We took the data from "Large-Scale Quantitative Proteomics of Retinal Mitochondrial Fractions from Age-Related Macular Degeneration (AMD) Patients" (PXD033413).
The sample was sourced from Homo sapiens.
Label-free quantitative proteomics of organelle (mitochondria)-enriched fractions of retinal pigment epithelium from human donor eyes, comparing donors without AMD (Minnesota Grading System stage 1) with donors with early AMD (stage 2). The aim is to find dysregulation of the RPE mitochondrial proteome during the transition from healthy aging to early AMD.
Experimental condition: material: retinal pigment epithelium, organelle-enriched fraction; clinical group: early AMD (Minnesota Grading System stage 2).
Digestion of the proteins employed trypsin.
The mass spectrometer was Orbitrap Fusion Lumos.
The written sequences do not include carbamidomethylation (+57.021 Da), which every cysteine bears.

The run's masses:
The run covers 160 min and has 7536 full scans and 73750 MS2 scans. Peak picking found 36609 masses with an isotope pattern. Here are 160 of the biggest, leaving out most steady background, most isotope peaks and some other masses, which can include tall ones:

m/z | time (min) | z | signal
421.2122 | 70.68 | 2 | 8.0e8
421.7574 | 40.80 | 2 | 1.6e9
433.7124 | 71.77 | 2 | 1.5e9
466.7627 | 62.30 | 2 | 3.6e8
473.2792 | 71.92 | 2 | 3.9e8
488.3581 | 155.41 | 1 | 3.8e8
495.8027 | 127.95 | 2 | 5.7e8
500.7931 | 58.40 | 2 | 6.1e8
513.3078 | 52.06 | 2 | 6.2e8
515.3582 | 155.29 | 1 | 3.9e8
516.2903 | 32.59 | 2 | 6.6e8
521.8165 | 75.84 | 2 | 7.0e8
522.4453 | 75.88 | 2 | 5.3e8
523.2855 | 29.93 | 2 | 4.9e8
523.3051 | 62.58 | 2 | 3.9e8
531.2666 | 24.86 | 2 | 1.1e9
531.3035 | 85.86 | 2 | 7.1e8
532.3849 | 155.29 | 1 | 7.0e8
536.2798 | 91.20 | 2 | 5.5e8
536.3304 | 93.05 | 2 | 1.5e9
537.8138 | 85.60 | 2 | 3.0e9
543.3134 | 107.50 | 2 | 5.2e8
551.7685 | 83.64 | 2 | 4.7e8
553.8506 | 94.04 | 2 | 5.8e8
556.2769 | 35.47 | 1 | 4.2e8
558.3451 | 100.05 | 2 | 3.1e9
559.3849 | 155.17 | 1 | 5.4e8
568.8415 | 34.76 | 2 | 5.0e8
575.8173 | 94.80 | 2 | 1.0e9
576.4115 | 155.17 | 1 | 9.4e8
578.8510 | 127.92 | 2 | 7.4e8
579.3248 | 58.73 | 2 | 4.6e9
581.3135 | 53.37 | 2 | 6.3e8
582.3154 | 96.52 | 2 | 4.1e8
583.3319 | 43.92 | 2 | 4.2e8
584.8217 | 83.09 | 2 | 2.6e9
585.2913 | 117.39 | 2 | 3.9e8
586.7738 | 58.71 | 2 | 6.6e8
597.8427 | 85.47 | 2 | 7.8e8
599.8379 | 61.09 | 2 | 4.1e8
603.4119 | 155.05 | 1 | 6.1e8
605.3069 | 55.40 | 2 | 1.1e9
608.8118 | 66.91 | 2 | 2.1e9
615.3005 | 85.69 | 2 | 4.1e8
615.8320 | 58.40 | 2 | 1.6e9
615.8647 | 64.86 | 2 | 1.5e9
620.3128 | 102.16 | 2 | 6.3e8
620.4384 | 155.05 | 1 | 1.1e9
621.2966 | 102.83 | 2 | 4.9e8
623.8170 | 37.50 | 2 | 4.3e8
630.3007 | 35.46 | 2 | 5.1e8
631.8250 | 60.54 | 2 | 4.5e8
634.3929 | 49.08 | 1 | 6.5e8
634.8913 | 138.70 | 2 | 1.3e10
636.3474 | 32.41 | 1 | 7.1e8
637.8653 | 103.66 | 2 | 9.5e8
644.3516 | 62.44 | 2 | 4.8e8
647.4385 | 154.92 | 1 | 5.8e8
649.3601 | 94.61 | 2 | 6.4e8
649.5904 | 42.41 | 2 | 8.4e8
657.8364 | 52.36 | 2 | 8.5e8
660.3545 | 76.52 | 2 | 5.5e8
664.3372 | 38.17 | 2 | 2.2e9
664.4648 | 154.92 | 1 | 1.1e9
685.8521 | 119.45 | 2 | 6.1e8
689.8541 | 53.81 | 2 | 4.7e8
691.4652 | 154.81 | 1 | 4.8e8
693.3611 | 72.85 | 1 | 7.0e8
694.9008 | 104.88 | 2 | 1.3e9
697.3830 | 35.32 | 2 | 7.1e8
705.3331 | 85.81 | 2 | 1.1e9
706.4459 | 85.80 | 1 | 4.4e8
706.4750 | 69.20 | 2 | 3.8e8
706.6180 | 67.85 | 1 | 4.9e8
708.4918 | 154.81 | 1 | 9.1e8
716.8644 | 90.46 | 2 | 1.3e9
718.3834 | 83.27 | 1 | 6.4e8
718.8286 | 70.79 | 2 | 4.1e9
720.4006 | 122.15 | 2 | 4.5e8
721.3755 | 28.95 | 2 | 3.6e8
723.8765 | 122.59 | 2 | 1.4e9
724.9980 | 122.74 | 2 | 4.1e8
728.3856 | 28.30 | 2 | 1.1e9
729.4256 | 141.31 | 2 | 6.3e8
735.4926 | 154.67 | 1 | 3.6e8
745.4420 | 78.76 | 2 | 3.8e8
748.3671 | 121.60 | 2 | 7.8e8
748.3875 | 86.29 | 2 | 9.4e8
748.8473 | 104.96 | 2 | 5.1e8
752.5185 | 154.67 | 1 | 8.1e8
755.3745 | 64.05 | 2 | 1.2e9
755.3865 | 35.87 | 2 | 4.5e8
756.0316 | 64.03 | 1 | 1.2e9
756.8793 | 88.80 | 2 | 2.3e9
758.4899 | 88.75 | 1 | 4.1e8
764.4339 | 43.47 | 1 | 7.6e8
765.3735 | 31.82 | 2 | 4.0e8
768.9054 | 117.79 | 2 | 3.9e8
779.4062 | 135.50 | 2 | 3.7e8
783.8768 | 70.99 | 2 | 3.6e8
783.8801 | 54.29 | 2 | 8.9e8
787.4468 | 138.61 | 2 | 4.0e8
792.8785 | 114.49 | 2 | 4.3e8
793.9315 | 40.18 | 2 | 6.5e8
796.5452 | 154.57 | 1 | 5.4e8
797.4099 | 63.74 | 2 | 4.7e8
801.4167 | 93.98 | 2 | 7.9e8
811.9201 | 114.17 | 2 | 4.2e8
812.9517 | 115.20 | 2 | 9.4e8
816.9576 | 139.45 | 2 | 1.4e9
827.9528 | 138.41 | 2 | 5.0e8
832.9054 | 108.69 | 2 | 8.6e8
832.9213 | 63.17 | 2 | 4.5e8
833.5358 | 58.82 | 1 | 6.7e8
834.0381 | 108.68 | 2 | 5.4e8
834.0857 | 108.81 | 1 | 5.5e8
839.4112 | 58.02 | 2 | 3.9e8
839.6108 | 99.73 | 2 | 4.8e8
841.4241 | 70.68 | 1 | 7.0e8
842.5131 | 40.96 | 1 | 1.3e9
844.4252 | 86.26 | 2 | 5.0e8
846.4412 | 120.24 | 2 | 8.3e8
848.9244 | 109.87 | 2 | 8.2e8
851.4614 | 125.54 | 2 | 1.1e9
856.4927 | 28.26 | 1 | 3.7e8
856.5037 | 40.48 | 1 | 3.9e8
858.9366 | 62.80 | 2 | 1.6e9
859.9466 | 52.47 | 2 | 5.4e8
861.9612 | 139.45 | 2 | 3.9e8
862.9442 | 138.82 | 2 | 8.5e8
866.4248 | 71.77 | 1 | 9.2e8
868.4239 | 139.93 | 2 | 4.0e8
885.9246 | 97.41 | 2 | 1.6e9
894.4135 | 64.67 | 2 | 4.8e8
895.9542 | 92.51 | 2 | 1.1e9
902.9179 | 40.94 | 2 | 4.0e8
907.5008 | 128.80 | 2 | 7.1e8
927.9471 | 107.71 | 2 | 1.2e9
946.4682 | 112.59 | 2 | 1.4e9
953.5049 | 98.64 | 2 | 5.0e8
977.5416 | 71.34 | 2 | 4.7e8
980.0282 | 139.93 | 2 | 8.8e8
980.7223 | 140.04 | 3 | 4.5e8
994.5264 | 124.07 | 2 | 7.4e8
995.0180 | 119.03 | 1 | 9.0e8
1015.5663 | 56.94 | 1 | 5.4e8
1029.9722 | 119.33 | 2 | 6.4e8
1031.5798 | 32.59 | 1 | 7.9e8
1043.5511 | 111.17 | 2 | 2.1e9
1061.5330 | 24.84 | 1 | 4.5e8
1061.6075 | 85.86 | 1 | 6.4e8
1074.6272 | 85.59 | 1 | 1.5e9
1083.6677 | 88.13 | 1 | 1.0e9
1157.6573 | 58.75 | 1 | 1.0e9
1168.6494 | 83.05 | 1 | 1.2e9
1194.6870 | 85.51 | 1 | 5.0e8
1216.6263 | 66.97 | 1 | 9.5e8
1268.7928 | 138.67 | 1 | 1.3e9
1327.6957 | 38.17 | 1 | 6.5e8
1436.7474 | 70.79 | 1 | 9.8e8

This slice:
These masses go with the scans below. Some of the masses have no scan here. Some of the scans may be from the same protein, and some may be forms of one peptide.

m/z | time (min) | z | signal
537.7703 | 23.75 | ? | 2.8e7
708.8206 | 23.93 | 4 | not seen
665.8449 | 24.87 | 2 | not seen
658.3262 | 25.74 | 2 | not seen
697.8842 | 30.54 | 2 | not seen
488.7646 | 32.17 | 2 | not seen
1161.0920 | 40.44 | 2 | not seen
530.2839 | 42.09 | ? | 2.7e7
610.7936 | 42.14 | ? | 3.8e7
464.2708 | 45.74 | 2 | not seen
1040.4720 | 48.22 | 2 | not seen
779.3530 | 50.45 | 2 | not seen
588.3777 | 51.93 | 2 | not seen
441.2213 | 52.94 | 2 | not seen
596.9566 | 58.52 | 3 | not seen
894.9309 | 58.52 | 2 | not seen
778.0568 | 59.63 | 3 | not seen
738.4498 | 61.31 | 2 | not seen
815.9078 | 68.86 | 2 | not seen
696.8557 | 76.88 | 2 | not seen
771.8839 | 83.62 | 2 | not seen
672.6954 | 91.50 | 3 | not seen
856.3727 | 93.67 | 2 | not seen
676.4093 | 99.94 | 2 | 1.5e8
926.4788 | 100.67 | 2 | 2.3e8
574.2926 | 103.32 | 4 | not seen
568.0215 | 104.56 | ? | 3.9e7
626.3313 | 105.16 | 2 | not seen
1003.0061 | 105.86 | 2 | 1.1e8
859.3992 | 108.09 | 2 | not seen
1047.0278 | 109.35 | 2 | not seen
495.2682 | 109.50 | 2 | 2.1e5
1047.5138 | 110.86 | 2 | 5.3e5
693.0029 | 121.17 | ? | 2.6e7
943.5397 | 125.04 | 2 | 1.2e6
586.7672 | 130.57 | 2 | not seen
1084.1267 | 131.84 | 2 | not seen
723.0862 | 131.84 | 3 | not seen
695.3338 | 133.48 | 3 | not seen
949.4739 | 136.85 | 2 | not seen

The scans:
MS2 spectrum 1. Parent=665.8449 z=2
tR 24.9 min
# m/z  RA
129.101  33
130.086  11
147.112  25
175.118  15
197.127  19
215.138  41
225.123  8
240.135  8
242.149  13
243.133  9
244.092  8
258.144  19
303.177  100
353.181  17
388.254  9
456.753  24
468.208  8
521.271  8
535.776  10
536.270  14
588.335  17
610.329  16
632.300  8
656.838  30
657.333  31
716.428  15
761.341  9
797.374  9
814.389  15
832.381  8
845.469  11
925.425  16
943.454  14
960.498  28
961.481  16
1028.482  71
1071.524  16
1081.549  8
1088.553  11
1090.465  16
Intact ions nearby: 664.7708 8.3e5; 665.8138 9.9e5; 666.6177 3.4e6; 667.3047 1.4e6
Proposed peptides: {"ELQDEKAELQK": 0.99}
From: RUN and FYVE domain-containing protein 1 (RUFY1, Q96T51)
Annotated peaks:
y1-H2O	129.101
y1-NH3	130.086
y1	147.112
a2	215.138
b2-H2O	225.123
LQ internal	242.149
b2	243.133
QD internal	244.092
y2-NH3	258.144
b3-H2O	353.181
y3	388.254
b4-H2O	468.208
y9-H2O^2+	535.776
y9-NH3^2+	536.270
y5	588.335
prec-H2O^2+	656.838
prec-NH3^2+	657.333
y6	716.428
b7	814.389
y7	845.469
b8-H2O	925.425
y8	960.498
y9-NH3	1071.524
y9	1088.553

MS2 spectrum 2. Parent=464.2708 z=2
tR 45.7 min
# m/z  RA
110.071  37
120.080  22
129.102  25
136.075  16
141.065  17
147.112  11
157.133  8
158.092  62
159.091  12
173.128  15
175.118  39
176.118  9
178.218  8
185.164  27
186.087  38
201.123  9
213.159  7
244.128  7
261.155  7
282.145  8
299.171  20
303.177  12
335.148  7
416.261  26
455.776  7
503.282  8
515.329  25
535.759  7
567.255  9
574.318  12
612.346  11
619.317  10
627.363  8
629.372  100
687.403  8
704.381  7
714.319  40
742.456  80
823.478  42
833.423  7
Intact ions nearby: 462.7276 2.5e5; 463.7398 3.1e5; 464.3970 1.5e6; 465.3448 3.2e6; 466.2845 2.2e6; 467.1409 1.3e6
Proposed peptides: {"NALNVLQR": 0.99}
From: Exocyst complex component 2 (EXOC2, Q96KP1)
Annotated peaks:
a2	158.092
y1	175.118
VL-CO internal	185.164
b2	186.087
VL internal	213.159
b3-NH3	282.145
b3	299.171
y2	303.177
y3	416.261
y4	515.329
y5-NH3	612.346
y5	629.372
y6	742.456

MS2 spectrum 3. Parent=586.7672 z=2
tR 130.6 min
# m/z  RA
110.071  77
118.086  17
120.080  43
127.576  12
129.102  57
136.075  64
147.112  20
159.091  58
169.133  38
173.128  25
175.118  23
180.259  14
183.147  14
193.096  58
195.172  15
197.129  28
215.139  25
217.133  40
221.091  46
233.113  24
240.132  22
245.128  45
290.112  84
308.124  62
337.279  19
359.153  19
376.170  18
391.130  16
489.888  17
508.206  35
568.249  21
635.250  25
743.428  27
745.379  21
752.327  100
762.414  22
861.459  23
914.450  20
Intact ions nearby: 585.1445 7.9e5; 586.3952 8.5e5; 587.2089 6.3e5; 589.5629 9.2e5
Proposed peptides: {"GYSIPFMGSDV": 0.99}
From: Saccharopine dehydrogenase-like oxidoreductase (SCCPDH, Q8NBX0)
Annotated peaks:
y1	118.086
immonium F	120.080
immonium Y	136.075
a2	193.096
PF-CO internal	217.133
b2	221.091
y2	233.113
PF internal	245.128
b3-H2O	290.112
b3	308.124
y4-H2O	359.153
PFM internal	376.170
MGSD internal	391.130
y5	508.206
PFMGSD internal	635.250
y7	752.327

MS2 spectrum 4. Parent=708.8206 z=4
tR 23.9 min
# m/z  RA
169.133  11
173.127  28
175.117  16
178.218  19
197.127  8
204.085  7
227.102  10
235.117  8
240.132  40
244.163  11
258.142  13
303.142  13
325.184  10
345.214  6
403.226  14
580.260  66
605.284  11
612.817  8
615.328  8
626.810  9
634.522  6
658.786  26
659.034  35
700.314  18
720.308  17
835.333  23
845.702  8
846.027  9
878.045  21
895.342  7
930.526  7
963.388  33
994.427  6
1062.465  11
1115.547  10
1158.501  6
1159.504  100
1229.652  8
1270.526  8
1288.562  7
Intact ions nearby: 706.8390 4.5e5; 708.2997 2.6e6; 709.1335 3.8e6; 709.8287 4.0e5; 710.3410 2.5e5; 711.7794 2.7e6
Proposed peptides: no reliable match

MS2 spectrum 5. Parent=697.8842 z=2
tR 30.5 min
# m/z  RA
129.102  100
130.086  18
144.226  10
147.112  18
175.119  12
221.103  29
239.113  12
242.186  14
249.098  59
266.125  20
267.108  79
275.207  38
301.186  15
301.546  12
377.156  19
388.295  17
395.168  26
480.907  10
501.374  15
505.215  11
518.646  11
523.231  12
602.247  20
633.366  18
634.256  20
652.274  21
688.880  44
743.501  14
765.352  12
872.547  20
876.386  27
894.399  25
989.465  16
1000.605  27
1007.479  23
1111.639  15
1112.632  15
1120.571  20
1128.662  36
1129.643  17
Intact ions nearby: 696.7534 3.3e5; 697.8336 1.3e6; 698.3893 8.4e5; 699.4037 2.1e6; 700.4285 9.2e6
Proposed peptides: {"EHQQELEILKK": 0.99}
From: Golgin subfamily A member 4 (GOLGA4, Q13439)
Annotated peaks:
y1-H2O	129.102
y1-NH3	130.086
y1	147.112
a2	239.113
LK internal	242.186
b2-H2O	249.098
HQ internal	266.125
b2	267.108
y2	275.207
b3-H2O	377.156
y3	388.295
b3	395.168
y4	501.374
b4-H2O	505.215
b4	523.231
y10^2+	633.366
b5-H2O	634.256
b5	652.274
prec-H2O^2+	688.880
y6	743.501
b6	765.352
y7	872.547
b7-H2O	876.386
b7	894.399
b8-H2O	989.465
y8	1000.605
b8	1007.479
y9-NH3	1111.639
b9	1120.571
y9	1128.662

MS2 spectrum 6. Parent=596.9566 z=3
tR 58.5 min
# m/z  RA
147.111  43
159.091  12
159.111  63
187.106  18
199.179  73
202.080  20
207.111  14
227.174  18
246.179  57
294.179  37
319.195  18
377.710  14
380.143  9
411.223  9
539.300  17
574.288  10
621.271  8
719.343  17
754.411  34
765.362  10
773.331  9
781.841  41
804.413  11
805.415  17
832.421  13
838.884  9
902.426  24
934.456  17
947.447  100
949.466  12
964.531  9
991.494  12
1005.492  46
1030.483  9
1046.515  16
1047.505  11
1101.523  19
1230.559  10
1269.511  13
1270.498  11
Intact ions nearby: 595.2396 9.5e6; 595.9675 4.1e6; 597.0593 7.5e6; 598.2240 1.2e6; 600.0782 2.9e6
Proposed peptides: {"LLSNMEAQHNDLEFK": 0.99}
From: Golgin subfamily A member 4 (GOLGA4, Q13439)
Annotated peaks:
y1	147.111
a2	199.179
b2	227.174
y2	294.179
b4-NH3	411.223
y6	765.362
y13-NH3^2+	773.331
y13^2+	781.841
y7	902.426
y8	1030.483
y9	1101.523
y10	1230.559

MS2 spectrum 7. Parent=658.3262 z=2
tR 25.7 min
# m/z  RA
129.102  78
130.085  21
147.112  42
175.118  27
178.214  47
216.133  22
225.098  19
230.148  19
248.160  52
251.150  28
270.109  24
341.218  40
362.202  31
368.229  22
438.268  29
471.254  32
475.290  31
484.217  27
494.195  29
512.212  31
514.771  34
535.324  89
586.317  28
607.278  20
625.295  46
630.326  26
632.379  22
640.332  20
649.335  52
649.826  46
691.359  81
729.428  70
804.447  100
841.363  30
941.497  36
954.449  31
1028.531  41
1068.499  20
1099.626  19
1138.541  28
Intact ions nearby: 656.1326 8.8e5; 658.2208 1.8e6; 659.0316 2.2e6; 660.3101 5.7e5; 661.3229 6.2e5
Proposed peptides: {"GTESHLSELNTK": 0.99}
From: Golgin subfamily A member 4 (GOLGA4, Q13439)
Annotated peaks:
y1-H2O	129.102
y1-NH3	130.085
y1	147.112
SH internal	225.098
y2-H2O	230.148
y2	248.160
HL internal	251.150
b3-H2O	270.109
y3	362.202
y8^2+	471.254
y4	475.290
a5	484.217
b5-H2O	494.195
b5	512.212
y9^2+	514.771
y5-H2O	586.317
b6-H2O	607.278
b6	625.295
prec-NH3^2+	649.826
y6	691.359
y7	804.447
b8	841.363
y8	941.497
b9	954.449
y9	1028.531
b10	1068.499

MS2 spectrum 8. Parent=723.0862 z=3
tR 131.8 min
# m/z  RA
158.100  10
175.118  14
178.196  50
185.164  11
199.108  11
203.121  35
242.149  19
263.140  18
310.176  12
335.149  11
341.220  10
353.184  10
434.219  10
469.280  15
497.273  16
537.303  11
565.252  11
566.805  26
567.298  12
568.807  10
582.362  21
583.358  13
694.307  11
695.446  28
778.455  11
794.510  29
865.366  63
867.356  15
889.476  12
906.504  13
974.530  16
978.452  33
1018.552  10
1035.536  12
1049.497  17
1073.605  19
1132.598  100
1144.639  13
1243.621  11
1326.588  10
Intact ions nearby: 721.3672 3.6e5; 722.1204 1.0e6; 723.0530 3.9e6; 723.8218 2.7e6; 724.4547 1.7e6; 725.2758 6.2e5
Proposed peptides: {"VLQQLLVLQPEQQLNIYK": 0.99}
From: Phosphatidate cytidylyltransferase 1 (CDS1, Q92903)
Annotated peaks:
a2	185.164
LQ internal	242.149
y2	310.176
b3	341.220
b4	469.280
y4	537.303
y9^2+	566.805
b5	582.362
b6	695.446
y6	778.455
b7	794.510
y7-NH3	889.476
y7	906.504
y8	1035.536
y9	1132.598
y10-NH3	1243.621
Probable second peptide in the scan: MVPTINAINYALGNEMVCR, 3+, precursor 722.69. Ions: y1 175.118, y2 335.149, y3 434.219, y5 694.307, y7 865.366, y8 978.452, y11 1326.588

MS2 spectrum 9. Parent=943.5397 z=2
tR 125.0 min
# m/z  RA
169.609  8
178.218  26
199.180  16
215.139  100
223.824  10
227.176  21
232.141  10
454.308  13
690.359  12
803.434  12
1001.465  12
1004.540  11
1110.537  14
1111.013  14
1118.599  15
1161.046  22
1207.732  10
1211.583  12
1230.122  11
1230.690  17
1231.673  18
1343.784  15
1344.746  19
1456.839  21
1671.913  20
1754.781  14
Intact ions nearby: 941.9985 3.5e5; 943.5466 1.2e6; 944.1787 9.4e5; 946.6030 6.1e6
Proposed peptides: {"ILVQLSPHDNLILSQPV": 0.90}
From: C-myc promoter-binding protein (DENND4A, Q7Z401)
Annotated peaks:
a2	199.180
y2	215.139
b2	227.176
b4	454.308
PHDNLI internal	690.359
y10-NH3	1118.599
b11	1230.690
b12	1343.784
b13	1456.839
b15	1671.913

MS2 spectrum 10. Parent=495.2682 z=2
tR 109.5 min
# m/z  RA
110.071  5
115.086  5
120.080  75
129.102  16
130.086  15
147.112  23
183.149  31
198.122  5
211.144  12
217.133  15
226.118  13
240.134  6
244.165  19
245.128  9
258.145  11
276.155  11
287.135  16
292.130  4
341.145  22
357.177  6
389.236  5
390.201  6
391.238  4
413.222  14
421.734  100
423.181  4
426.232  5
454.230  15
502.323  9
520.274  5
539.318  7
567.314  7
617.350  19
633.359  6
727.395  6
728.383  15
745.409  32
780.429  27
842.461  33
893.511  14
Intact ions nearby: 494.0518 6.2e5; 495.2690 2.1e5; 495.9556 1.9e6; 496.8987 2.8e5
Proposed peptides: {"FPQDLLEK": 0.99}
From: Signal peptide peptidase (HM13, Q8TCT9)
Annotated peaks:
immonium F	120.080
y1-H2O	129.102
y1-NH3	130.086
y1	147.112
PQ-CO internal	198.122
a2	217.133
PQ internal	226.118
b2	245.128
y2-H2O	258.145
y2	276.155
PQD internal	341.145
QDL internal	357.177
y3	389.236
y7-NH3^2+	413.222
y7^2+	421.734
PQDL internal	454.230
y4	502.323
PQDLL internal	567.314
y5	617.350
y6-H2O	727.395
y6-NH3	728.383
y6	745.409
y7	842.461

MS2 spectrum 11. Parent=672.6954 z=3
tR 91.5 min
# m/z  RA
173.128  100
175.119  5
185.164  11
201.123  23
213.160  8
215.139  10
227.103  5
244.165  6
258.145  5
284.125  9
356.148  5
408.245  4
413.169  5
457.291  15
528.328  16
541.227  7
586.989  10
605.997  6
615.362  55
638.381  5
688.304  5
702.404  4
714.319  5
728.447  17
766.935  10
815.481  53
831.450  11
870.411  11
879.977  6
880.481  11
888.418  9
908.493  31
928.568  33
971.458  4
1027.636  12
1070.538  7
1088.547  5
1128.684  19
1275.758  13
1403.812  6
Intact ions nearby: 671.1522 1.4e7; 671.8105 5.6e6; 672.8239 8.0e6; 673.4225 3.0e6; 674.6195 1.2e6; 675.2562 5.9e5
Proposed peptides: {"SLGPEEQFTVLSLSAGRPK": 0.99}
From: Major vault protein (MVP, Q14764)
Annotated peaks:
a2	173.128
VL-CO internal	185.164
b2	201.123
VL internal	213.160
PE internal	227.103
y2	244.165
b3	258.145
GPE internal	284.125
PEE internal	356.148
y8^2+	408.245
GPEE internal	413.169
y4	457.291
y5	528.328
y16^3+	586.989
y17^3+	605.997
y6	615.362
y12^2+	638.381
y13^2+	702.404
y7	728.447
y14^2+	766.935
y8	815.481
y15^2+	831.450
b8-H2O	870.411
y16^2+	879.977
y16^2+ 13C	880.481
b8	888.418
y17^2+	908.493
y9	928.568
b9-H2O	971.458
y10	1027.636
b10-H2O	1070.538
b10	1088.547
y11	1128.684
y12	1275.758
y13	1403.812

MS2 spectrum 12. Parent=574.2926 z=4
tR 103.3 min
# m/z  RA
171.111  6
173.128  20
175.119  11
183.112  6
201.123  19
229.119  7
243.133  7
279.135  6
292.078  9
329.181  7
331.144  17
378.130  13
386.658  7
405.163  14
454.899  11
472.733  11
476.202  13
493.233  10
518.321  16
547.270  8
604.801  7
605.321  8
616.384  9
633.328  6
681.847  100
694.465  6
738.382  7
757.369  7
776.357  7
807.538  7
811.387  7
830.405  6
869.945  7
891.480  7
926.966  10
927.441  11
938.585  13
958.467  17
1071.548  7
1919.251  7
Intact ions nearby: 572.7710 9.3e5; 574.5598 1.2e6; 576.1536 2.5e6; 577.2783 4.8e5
Proposed peptides: {"AGLSLDDFIPGHLQSHIGSSSR": 0.99}
From: Vinexin (SORBS3, O60504)
Annotated peaks:
GL internal	171.111
LS-CO internal	173.128
y1	175.119
LS-H2O internal	183.112
LS internal	201.123
LD internal	229.119
b4	329.181
DDF internal	378.130
y13^3+	454.899
y5-NH3	476.202
y5	493.233
y11^2+	604.801
y12^2+	633.328
y13^2+	681.847
y14^2+	738.382
y8	830.405
y17^2+	926.966
y9	958.467
y10	1071.548

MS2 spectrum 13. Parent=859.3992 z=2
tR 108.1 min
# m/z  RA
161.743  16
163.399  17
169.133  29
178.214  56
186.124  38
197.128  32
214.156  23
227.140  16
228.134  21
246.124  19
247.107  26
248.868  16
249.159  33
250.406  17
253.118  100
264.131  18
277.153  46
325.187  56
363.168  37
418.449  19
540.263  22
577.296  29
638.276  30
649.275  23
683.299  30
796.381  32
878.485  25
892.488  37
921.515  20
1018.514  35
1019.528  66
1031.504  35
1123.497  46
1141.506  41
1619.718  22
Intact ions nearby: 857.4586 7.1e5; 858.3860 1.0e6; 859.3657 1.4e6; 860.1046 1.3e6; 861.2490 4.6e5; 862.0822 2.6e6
Proposed peptides: {"YLYENLEESPVQYA": 0.90}
From: Saccharopine dehydrogenase-like oxidoreductase (SCCPDH, Q8NBX0)
Annotated peaks:
a2	249.159
y2	253.118
b2	277.153
PVQ internal	325.187
y5	577.296
b5	683.299
b6	796.381
b9-H2O	1123.497
b9	1141.506

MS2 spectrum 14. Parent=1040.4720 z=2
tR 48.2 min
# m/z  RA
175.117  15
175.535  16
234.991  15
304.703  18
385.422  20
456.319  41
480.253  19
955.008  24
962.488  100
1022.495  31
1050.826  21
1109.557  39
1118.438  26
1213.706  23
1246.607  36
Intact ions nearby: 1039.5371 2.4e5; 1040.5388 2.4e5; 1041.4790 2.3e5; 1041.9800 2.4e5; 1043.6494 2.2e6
Proposed peptides: {"SSPSTENMHFPSSISSQTR": 0.60}
From: C-myc promoter-binding protein (DENND4A, Q7Z401), if the peptide is right
Annotated peaks:
y1	175.117
y9	962.488
y10	1109.557
b10	1118.438
y11	1246.607

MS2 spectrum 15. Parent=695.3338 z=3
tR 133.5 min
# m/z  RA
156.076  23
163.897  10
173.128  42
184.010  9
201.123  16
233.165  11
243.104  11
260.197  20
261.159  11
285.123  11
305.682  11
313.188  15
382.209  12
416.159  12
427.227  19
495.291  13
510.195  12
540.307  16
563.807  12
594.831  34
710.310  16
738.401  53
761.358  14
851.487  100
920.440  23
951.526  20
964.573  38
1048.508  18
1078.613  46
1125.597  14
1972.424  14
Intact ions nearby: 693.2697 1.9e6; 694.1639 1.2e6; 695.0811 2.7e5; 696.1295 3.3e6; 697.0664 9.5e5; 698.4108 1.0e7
Proposed peptides: {"SLDADHAPLQQFFVVMEH": 0.90}
From: RUN and FYVE domain-containing protein 1 (RUFY1, Q96T51)
Annotated peaks:
y1	156.076
a2	173.128
b2	201.123
y2	285.123
y3	416.159
b7	710.310
y6	761.358
b9	920.440
b10	1048.508

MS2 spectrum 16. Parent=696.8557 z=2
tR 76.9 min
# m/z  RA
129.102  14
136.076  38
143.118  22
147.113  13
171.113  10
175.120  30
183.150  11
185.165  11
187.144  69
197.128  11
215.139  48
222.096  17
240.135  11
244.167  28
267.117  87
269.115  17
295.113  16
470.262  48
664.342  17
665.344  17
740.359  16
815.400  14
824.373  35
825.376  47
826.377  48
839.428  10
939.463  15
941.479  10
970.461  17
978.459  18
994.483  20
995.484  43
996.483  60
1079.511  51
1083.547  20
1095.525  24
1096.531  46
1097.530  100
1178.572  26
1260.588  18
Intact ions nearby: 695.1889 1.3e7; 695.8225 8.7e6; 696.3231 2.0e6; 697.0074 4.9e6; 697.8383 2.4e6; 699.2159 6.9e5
Proposed peptides: {"TLVTYDMVPEPK": 0.99}
From: Cytochrome c oxidase subunit 5A, mitochondrial (COX5A, P20674)
Annotated peaks:
y1-H2O	129.102
immonium Y	136.076
y1	147.113
a2	187.144
b2-H2O	197.128
b2	215.139
y2	244.167
y4	470.262
y7	815.400
y8	978.459
y9	1079.511
y10	1178.572

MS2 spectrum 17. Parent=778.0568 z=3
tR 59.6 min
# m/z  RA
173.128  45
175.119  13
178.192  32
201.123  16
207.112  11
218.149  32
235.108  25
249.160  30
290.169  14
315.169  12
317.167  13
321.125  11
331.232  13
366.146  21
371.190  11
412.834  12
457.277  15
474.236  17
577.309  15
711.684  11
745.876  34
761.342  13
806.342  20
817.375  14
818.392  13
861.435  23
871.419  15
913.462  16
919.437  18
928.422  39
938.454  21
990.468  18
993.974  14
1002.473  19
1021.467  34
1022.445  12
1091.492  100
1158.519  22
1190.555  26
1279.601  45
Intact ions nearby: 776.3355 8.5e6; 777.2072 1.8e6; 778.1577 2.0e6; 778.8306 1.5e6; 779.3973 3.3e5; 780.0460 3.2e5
Proposed peptides: {"SLKQEIVTQFHCSAAEGDIAK": 0.90}
From: NAD-capped RNA hydrolase NUDT12 (NUDT12, Q9BQG2)
Annotated peaks:
a2	173.128
b2	201.123
y2	218.149
y3	331.232
QEI internal	371.190
b4	457.277
y15^2+	817.375
y9	861.435
y17^2+	938.454
y18-NH3^2+	993.974
y18^2+	1002.473
y10	1021.467
y11	1158.519

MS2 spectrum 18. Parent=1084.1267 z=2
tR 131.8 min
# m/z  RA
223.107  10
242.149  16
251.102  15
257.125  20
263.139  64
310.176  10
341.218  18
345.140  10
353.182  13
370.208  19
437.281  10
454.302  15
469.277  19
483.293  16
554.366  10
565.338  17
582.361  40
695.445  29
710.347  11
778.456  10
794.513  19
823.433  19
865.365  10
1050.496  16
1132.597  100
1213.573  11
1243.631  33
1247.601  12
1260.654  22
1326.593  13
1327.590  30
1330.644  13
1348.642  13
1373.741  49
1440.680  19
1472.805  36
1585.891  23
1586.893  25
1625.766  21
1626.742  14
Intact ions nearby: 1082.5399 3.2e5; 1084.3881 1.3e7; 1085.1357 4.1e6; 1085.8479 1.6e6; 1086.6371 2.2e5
Same neutral mass as scan 8, in a different charge state and at about the same time. Shared peaks include that scan's b3, b4, b5, b6, b7, y2 and y9.
Proposed peptides: {"VLQQLLVLQPEQQLNIYK": 0.99}
From: Phosphatidate cytidylyltransferase 1 (CDS1, Q92903)
Annotated peaks:
LQ internal	242.149
QQ internal	257.125
y2	310.176
b3	341.218
LQQ internal	370.208
QLLV internal	454.302
b4	469.277
LQQL internal	483.293
a5	554.366
b5-NH3	565.338
b5	582.361
b6	695.445
PEQQLN internal	710.347
b7	794.513
y9	1132.597
y10-NH3	1243.631
y10	1260.654
y11	1373.741
y12	1472.805
y13	1585.891
y13 13C	1586.893

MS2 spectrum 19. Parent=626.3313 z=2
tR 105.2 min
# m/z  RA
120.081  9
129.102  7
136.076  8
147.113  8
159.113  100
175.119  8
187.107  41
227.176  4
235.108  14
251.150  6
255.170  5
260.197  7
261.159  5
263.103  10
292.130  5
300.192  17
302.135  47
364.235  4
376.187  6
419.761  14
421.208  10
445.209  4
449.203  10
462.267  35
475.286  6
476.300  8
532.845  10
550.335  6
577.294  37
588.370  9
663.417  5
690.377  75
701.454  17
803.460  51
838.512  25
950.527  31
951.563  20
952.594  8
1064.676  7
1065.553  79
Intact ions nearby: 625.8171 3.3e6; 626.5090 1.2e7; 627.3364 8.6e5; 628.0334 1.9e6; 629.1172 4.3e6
Proposed peptides: {"SVDFLLDSSLR": 0.99}
From: Mitochondrial fission process protein 1 (MTFP1, Q9UDX5)
Annotated peaks:
immonium F	120.081
a2	159.113
y1	175.119
b2	187.107
LL internal	227.176
DF-CO internal	235.108
FL internal	261.159
DF internal	263.103
b3	302.135
DFL internal	376.187
a4	421.208
b4	449.203
y4	462.267
y5	577.294
y6	690.377
y7	803.460
y8	950.527
y9	1065.553
Probable second peptide in the scan: SVILHLLSQLK, 2+, precursor 625.89. Ions: y1 147.113, y2 260.197, b3 300.192, y4 475.286, b5 550.335, y5 588.370, b6 663.417, y6 701.454, y7 838.512, y9 1064.676

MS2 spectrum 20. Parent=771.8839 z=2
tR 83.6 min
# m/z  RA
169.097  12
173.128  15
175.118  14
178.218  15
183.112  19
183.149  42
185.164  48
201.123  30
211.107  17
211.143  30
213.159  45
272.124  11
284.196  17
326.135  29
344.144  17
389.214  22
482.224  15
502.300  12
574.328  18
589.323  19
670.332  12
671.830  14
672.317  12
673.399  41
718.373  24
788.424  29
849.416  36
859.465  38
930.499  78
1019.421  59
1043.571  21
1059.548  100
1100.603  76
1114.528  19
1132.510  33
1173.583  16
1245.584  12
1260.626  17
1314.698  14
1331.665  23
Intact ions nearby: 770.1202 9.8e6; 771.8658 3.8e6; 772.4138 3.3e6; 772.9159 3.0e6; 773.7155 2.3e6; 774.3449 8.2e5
Proposed peptides: {"SLPLLGEEDEDVAR": 0.90}
From: Phospholipid-transporting ATPase ABCA7 (ABCA7, Q8IZY2)
Annotated peaks:
a2	173.128
y1	175.118
b2-H2O	183.112
b2	201.123
y12^2+	671.830
y9	1019.421
y10	1132.510
y11	1245.584
Probable second peptide in the scan: EVDVGLAADVGTLQR, 2+, precursor 771.91. Ions: b3 344.144, y5 574.328, y6 673.399, y7 788.424, y8 859.465, y9 930.499, y11 1100.603, y13 1314.698

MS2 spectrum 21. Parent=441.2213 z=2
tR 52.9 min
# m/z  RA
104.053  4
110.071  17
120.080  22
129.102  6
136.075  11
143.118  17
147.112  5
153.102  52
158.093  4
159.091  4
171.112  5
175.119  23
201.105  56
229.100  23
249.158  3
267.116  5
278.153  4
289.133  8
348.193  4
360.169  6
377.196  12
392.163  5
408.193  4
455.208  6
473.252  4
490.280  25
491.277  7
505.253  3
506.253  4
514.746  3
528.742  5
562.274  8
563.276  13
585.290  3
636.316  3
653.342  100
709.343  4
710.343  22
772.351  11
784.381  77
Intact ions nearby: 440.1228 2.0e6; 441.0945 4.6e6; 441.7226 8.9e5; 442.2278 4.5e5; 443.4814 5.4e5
Proposed peptides: {"PMYLAMR": 0.99}
From: E3 ubiquitin-protein ligase synoviolin (SYVN1, Q86TM6)
Annotated peaks:
immonium M	104.053
immonium Y	136.075
y1-NH3	158.093
y1	175.119
a2	201.105
b2	229.100
y2-NH3	289.133
YLA internal	348.193
y3-NH3	360.169
y3	377.196
b3	392.163
MYL internal	408.193
y4-NH3	473.252
y4	490.280
y5-NH3	636.316
y5	653.342
y6	784.381

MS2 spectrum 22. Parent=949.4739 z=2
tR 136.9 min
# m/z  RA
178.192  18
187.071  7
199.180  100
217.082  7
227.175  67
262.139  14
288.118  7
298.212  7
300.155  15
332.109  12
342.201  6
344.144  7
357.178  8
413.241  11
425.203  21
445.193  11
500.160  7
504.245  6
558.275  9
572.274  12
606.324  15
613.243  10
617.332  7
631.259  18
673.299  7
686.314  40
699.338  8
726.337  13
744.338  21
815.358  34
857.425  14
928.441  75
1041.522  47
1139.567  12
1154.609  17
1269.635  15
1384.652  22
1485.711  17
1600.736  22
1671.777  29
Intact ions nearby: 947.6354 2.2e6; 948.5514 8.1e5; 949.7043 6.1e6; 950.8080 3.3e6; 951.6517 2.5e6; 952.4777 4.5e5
Proposed peptides: {"LLADTDDLILENFYDK": 0.99}
From: Calmegin (CLGN, O14967)
Annotated peaks:
AD internal	187.071
a2	199.180
DT internal	217.082
b2	227.175
y2	262.139
ADT internal	288.118
b3	298.212
LAD internal	300.155
DTD internal	332.109
DLI internal	342.201
DDL internal	344.144
LEN internal	357.178
b4	413.241
y3	425.203
TDDL internal	445.193
LENF internal	504.245
y4	572.274
y5	686.314
b7-H2O	726.337
b7	744.338
y6	815.358
b8	857.425
y7	928.441
y8	1041.522
y9	1154.609
y10	1269.635
y11	1384.652
y12	1485.711
y13	1600.736
y14	1671.777

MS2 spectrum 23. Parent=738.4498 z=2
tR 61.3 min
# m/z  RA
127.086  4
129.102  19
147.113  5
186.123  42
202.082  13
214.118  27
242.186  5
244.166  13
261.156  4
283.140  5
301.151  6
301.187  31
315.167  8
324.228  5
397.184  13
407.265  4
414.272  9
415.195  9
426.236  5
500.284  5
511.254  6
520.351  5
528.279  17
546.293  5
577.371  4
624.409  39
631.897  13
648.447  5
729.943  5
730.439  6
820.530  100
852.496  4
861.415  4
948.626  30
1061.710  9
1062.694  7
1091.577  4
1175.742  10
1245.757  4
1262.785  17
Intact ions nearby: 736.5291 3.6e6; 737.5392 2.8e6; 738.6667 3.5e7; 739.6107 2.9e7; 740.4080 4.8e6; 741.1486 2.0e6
Proposed peptides: {"NVSNLKPVPLIGPK": 0.99}
From: Saccharopine dehydrogenase-like oxidoreductase (SCCPDH, Q8NBX0)
Annotated peaks:
y1-H2O	129.102
y1	147.113
a2	186.123
SN internal	202.082
b2	214.118
LK internal	242.186
y2	244.166
b3-H2O	283.140
b3	301.151
y3	301.187
SNL internal	315.167
PLI internal	324.228
b4-H2O	397.184
PVPL internal	407.265
y4	414.272
b4	415.195
a5	500.284
b5-NH3	511.254
PVPLI internal	520.351
b5	528.279
PVPLIG internal	577.371
y6	624.409
y12^2+	631.897
prec-NH3^2+	729.943
prec-NH3^2+ 13C	730.439
y8	820.530
b8	852.496
y9	948.626
y10	1061.710
y11	1175.742
y12-NH3	1245.757
y12	1262.785

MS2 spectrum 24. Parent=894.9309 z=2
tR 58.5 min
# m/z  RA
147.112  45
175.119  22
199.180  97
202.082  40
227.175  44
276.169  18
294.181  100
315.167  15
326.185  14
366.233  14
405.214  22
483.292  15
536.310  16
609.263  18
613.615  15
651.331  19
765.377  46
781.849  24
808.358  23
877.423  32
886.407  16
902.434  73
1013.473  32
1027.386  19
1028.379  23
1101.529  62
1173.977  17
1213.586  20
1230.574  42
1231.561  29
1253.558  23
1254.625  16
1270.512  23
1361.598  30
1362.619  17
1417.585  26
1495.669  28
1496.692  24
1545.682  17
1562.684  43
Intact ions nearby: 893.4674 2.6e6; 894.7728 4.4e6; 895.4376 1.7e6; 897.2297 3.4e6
The same neutral mass as scan 6, at another charge and at about the same time. Shared peaks include that scan's b2, y1, y2, y6, y7, y9, y10 and y13^2+.
Proposed peptides: {"LLSNMEAQHNDLEFK": 0.99}
From: Golgin subfamily A member 4 (GOLGA4, Q13439)
Annotated peaks:
y1	147.112
a2	199.180
SN internal	202.082
b2	227.175
y2-H2O	276.169
y2	294.181
LSN internal	315.167
y3-H2O	405.214
y4	536.310
y5	651.331
y6	765.377
y13^2+	781.849
prec-NH3^2+	886.407
y7	902.434
y8-NH3	1013.473
y9	1101.529
y10	1230.574
b11	1253.558
y11	1361.598
b13	1495.669
y13	1562.684

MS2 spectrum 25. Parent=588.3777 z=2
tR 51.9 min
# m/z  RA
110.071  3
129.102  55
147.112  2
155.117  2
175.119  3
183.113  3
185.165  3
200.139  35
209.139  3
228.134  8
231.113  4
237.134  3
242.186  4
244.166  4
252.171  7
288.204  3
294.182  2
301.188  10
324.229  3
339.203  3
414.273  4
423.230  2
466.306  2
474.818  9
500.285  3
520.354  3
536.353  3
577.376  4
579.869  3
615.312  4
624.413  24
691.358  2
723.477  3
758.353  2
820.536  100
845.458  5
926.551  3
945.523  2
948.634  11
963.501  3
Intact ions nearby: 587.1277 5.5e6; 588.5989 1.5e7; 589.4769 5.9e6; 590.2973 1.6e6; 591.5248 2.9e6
Relative to scan 23, the neutral mass is about 300.14 Da lighter. The peaks in common include scan 23's y1, y2, y3, y4, y6, y8 and y9. Shifted by that mass: that scan's b5 to 228.134 (b2 here).
Proposed peptides: {"NLKPVPLIGPK": 0.99}
From: Saccharopine dehydrogenase-like oxidoreductase (SCCPDH, Q8NBX0)
Annotated peaks:
y1-H2O	129.102
y1	147.112
a2	200.139
b2	228.134
LK internal	242.186
y2	244.166
PVP internal	294.182
y3	301.188
PLI internal	324.229
b3-NH3	339.203
y4	414.273
y9-NH3^2+	466.306
y9^2+	474.818
PVPLI internal	520.354
PVPLIG internal	577.376
prec-NH3^2+	579.869
y6	624.413
y7	723.477
y8	820.536
y9	948.634

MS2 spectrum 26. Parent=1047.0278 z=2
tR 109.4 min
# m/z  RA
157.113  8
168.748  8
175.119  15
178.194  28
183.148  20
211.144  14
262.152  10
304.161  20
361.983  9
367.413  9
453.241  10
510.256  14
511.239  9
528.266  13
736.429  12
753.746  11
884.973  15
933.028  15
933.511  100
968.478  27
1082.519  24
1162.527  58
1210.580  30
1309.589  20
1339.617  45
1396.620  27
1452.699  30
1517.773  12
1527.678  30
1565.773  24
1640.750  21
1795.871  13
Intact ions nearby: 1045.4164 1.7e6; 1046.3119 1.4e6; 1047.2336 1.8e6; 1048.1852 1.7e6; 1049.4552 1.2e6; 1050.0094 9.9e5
Proposed peptides: {"SPITELLEQNGGYGSATLSR": 0.90}
From: Cyclin-G-associated kinase (GAK, O14976)
Annotated peaks:
y1	175.119
y2	262.152
b5-H2O	510.256
b5	528.266
b7-H2O	736.429
y10	968.478
y11	1082.519
y12	1210.580
y13	1339.617
y14	1452.699
y15	1565.773
y17	1795.871

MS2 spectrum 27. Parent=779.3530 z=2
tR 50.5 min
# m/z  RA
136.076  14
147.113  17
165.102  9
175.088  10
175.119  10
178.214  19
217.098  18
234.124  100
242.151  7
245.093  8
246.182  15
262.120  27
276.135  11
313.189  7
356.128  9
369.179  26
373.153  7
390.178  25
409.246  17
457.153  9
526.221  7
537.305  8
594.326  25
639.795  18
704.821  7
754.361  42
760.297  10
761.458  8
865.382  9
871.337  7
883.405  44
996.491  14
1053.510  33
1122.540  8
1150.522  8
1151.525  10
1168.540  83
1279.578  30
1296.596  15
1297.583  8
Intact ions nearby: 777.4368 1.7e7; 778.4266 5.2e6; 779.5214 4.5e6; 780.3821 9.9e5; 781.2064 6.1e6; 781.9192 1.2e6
Proposed peptides: {"NFQDGIDCGGAYIK": 0.90}
From: Calmegin (CLGN, O14967)
Annotated peaks:
immonium Y	136.076
y1	147.113
a2	234.124
b2-NH3	245.093
b2	262.120
FQ internal	276.135
b3-NH3	373.153
b3	390.178
y12-H2O^2+	639.795
y8-H2O	865.382
y8	883.405
y9	996.491
y10	1053.510
y11-H2O	1150.522
y11-NH3	1151.525
y11	1168.540
y12-NH3	1279.578
y12	1296.596

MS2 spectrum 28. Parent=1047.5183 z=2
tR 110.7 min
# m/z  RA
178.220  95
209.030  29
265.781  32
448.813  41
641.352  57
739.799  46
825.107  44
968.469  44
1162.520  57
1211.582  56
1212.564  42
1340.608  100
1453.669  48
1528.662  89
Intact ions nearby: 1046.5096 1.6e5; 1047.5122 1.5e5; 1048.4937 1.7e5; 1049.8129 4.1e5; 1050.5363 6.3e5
Compared with scan 26, this peptide measures about 0.98 Da heavier. The peaks in common include scan 26's y10. Moved by the same mass: that scan's y12 to 1211.582, y13 to 1340.608, y14 to 1453.669.
Proposed peptides: {"SPITELLEQN(deam)GGYGSATLSR": 0.55}
From: Cyclin-G-associated kinase (GAK, O14976), if the peptide is right
Annotated peaks:
b6	641.352
y10	968.469
y12	1211.582
y13	1340.608
y14	1453.669

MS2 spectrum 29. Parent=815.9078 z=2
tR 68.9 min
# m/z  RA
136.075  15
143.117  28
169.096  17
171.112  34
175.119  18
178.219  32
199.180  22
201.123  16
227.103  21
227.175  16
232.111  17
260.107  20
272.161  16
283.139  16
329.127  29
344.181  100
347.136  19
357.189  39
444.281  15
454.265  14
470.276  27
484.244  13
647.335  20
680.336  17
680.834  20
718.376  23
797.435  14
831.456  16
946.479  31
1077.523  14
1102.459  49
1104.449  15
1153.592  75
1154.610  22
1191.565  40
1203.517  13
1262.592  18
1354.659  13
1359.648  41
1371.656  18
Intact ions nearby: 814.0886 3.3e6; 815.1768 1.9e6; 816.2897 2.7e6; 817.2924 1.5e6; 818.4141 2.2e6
Proposed peptides: {"AVTPANMDLANSDALK": 0.99}
From: Dynamin-2 (DNM2, P50570)
Annotated peaks:
a2	143.117
b2	171.112
b3	272.161
PAN internal	283.139
y6	647.335
y13^2+	680.336
y13^2+ 13C	680.834
y7	718.376
y8	831.456
y9	946.479
y10	1077.523
y11	1191.565
y12	1262.592
y13	1359.648

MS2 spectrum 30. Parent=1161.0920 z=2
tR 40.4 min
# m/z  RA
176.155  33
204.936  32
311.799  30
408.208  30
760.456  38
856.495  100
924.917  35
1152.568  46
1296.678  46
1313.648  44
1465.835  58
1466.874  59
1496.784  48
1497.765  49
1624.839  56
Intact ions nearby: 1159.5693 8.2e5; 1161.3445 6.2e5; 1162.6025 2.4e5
Proposed peptides: {"LMTHVDKAEGTTYRDELLTK": 0.60}
From: AP-3 complex subunit delta-1 (AP3D1, O14617), if the peptide is right
Annotated peaks:
y7-H2O	856.495
prec-NH3^2+	1152.568
y11	1296.678
y13	1496.784
y14	1624.839

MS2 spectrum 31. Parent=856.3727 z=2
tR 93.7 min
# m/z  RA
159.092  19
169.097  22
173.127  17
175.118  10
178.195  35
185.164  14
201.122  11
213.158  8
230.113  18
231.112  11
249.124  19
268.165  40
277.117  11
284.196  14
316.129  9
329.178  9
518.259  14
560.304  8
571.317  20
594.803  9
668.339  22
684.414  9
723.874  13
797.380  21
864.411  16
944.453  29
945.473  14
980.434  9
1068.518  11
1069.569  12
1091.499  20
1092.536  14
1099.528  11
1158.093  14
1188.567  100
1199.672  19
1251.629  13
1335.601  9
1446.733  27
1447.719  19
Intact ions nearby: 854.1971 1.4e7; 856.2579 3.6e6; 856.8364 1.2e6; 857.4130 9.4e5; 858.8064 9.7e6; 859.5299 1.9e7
Proposed peptides: {"EFSCPFFETSAAYR": 0.99}
From: GTP-binding protein Rit1 (RIT1, Q92963)
Annotated peaks:
y1	175.118
SAA internal	230.113
a2	249.124
b2	277.117
y6	668.339
y7	797.380
y8	944.453
y9	1091.499
y10	1188.567

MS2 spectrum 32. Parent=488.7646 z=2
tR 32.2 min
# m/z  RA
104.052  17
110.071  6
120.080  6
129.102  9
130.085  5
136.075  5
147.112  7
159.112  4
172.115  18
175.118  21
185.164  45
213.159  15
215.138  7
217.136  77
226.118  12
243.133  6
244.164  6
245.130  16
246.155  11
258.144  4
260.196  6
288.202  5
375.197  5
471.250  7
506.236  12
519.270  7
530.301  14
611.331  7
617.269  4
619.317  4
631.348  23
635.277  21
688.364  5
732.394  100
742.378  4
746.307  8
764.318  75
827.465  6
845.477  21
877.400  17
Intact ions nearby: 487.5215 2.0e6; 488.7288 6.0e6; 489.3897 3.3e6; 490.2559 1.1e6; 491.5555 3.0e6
Proposed peptides: {"MLTTNQIR": 0.99}
From: AP-3 complex subunit delta-1 (AP3D1, O14617)
Annotated peaks:
immonium M	104.052
y1	175.118
LT internal	215.138
a2	217.136
b2	245.130
y2	288.202
y4	530.301
y5	631.348
y6	732.394
y7-H2O	827.465
y7	845.477

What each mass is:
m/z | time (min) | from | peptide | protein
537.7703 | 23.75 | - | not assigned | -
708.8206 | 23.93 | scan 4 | not assigned | -
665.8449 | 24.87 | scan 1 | ELQDEKAELQK | RUFY1
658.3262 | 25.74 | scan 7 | GTESHLSELNTK | GOLGA4
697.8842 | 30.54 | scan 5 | EHQQELEILKK | GOLGA4
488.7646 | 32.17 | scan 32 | MLTTNQIR | AP3D1
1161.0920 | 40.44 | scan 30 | LMTHVDKAEGTTYRDELLTK (uncertain) | AP3D1, if the peptide is right
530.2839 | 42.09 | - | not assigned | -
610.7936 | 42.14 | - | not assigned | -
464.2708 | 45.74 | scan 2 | NALNVLQR | EXOC2
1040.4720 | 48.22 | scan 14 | SSPSTENMHFPSSISSQTR (uncertain) | DENND4A, if the peptide is right
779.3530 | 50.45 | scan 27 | NFQDGIDCGGAYIK | CLGN
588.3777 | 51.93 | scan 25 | NLKPVPLIGPK | SCCPDH
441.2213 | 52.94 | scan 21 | PMYLAMR | SYVN1
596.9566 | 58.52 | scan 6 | LLSNMEAQHNDLEFK | GOLGA4
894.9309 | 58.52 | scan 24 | LLSNMEAQHNDLEFK | GOLGA4
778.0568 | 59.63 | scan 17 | SLKQEIVTQFHCSAAEGDIAK | NUDT12
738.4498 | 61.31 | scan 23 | NVSNLKPVPLIGPK | SCCPDH
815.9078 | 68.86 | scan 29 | AVTPANMDLANSDALK | DNM2
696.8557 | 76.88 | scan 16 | TLVTYDMVPEPK | COX5A
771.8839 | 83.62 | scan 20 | SLPLLGEEDEDVAR | ABCA7
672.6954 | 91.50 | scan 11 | SLGPEEQFTVLSLSAGRPK | MVP
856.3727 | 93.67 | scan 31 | EFSCPFFETSAAYR | RIT1
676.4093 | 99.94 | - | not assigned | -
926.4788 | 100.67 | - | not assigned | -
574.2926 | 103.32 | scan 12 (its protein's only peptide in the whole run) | AGLSLDDFIPGHLQSHIGSSSR | SORBS3 (rests on one peptide)
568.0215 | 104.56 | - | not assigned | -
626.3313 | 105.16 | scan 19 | SVDFLLDSSLR | MTFP1
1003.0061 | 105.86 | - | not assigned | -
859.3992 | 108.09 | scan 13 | YLYENLEESPVQYA | SCCPDH
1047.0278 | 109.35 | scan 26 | SPITELLEQNGGYGSATLSR | GAK
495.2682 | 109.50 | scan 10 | FPQDLLEK | HM13
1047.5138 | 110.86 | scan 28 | SPITELLEQN(deam)GGYGSATLSR (uncertain) | GAK, if the peptide is right
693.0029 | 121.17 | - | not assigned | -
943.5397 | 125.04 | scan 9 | ILVQLSPHDNLILSQPV | DENND4A
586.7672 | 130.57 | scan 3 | GYSIPFMGSDV | SCCPDH
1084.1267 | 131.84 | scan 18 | VLQQLLVLQPEQQLNIYK | CDS1
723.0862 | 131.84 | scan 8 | VLQQLLVLQPEQQLNIYK | CDS1
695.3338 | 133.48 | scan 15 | SLDADHAPLQQFFVVMEH | RUFY1
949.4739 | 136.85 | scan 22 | LLADTDDLILENFYDK | CLGN

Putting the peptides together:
- Scans 1 and 15: 2 peptides of RUN and FYVE domain-containing protein 1 (RUFY1, Q96T51). These scans cover residues 137-154 and 591-601 of its 708 residues.
- Scans 3, 13, 23 and 25: 4 peptides of Saccharopine dehydrogenase-like oxidoreductase (SCCPDH, Q8NBX0). These scans cover residues 215-228, 243-253 and 262-275 of its 429 residues.
- Scans 5, 6, 7 and 24: 3 peptides of Golgin subfamily A member 4 (GOLGA4, Q13439). These scans cover residues 1669-1680, 1917-1931 and 1959-1969 of its 2230 residues.
- Scans 22 and 27: 2 peptides of Calmegin (CLGN, O14967). These scans cover residues 144-173 of its 610 residues.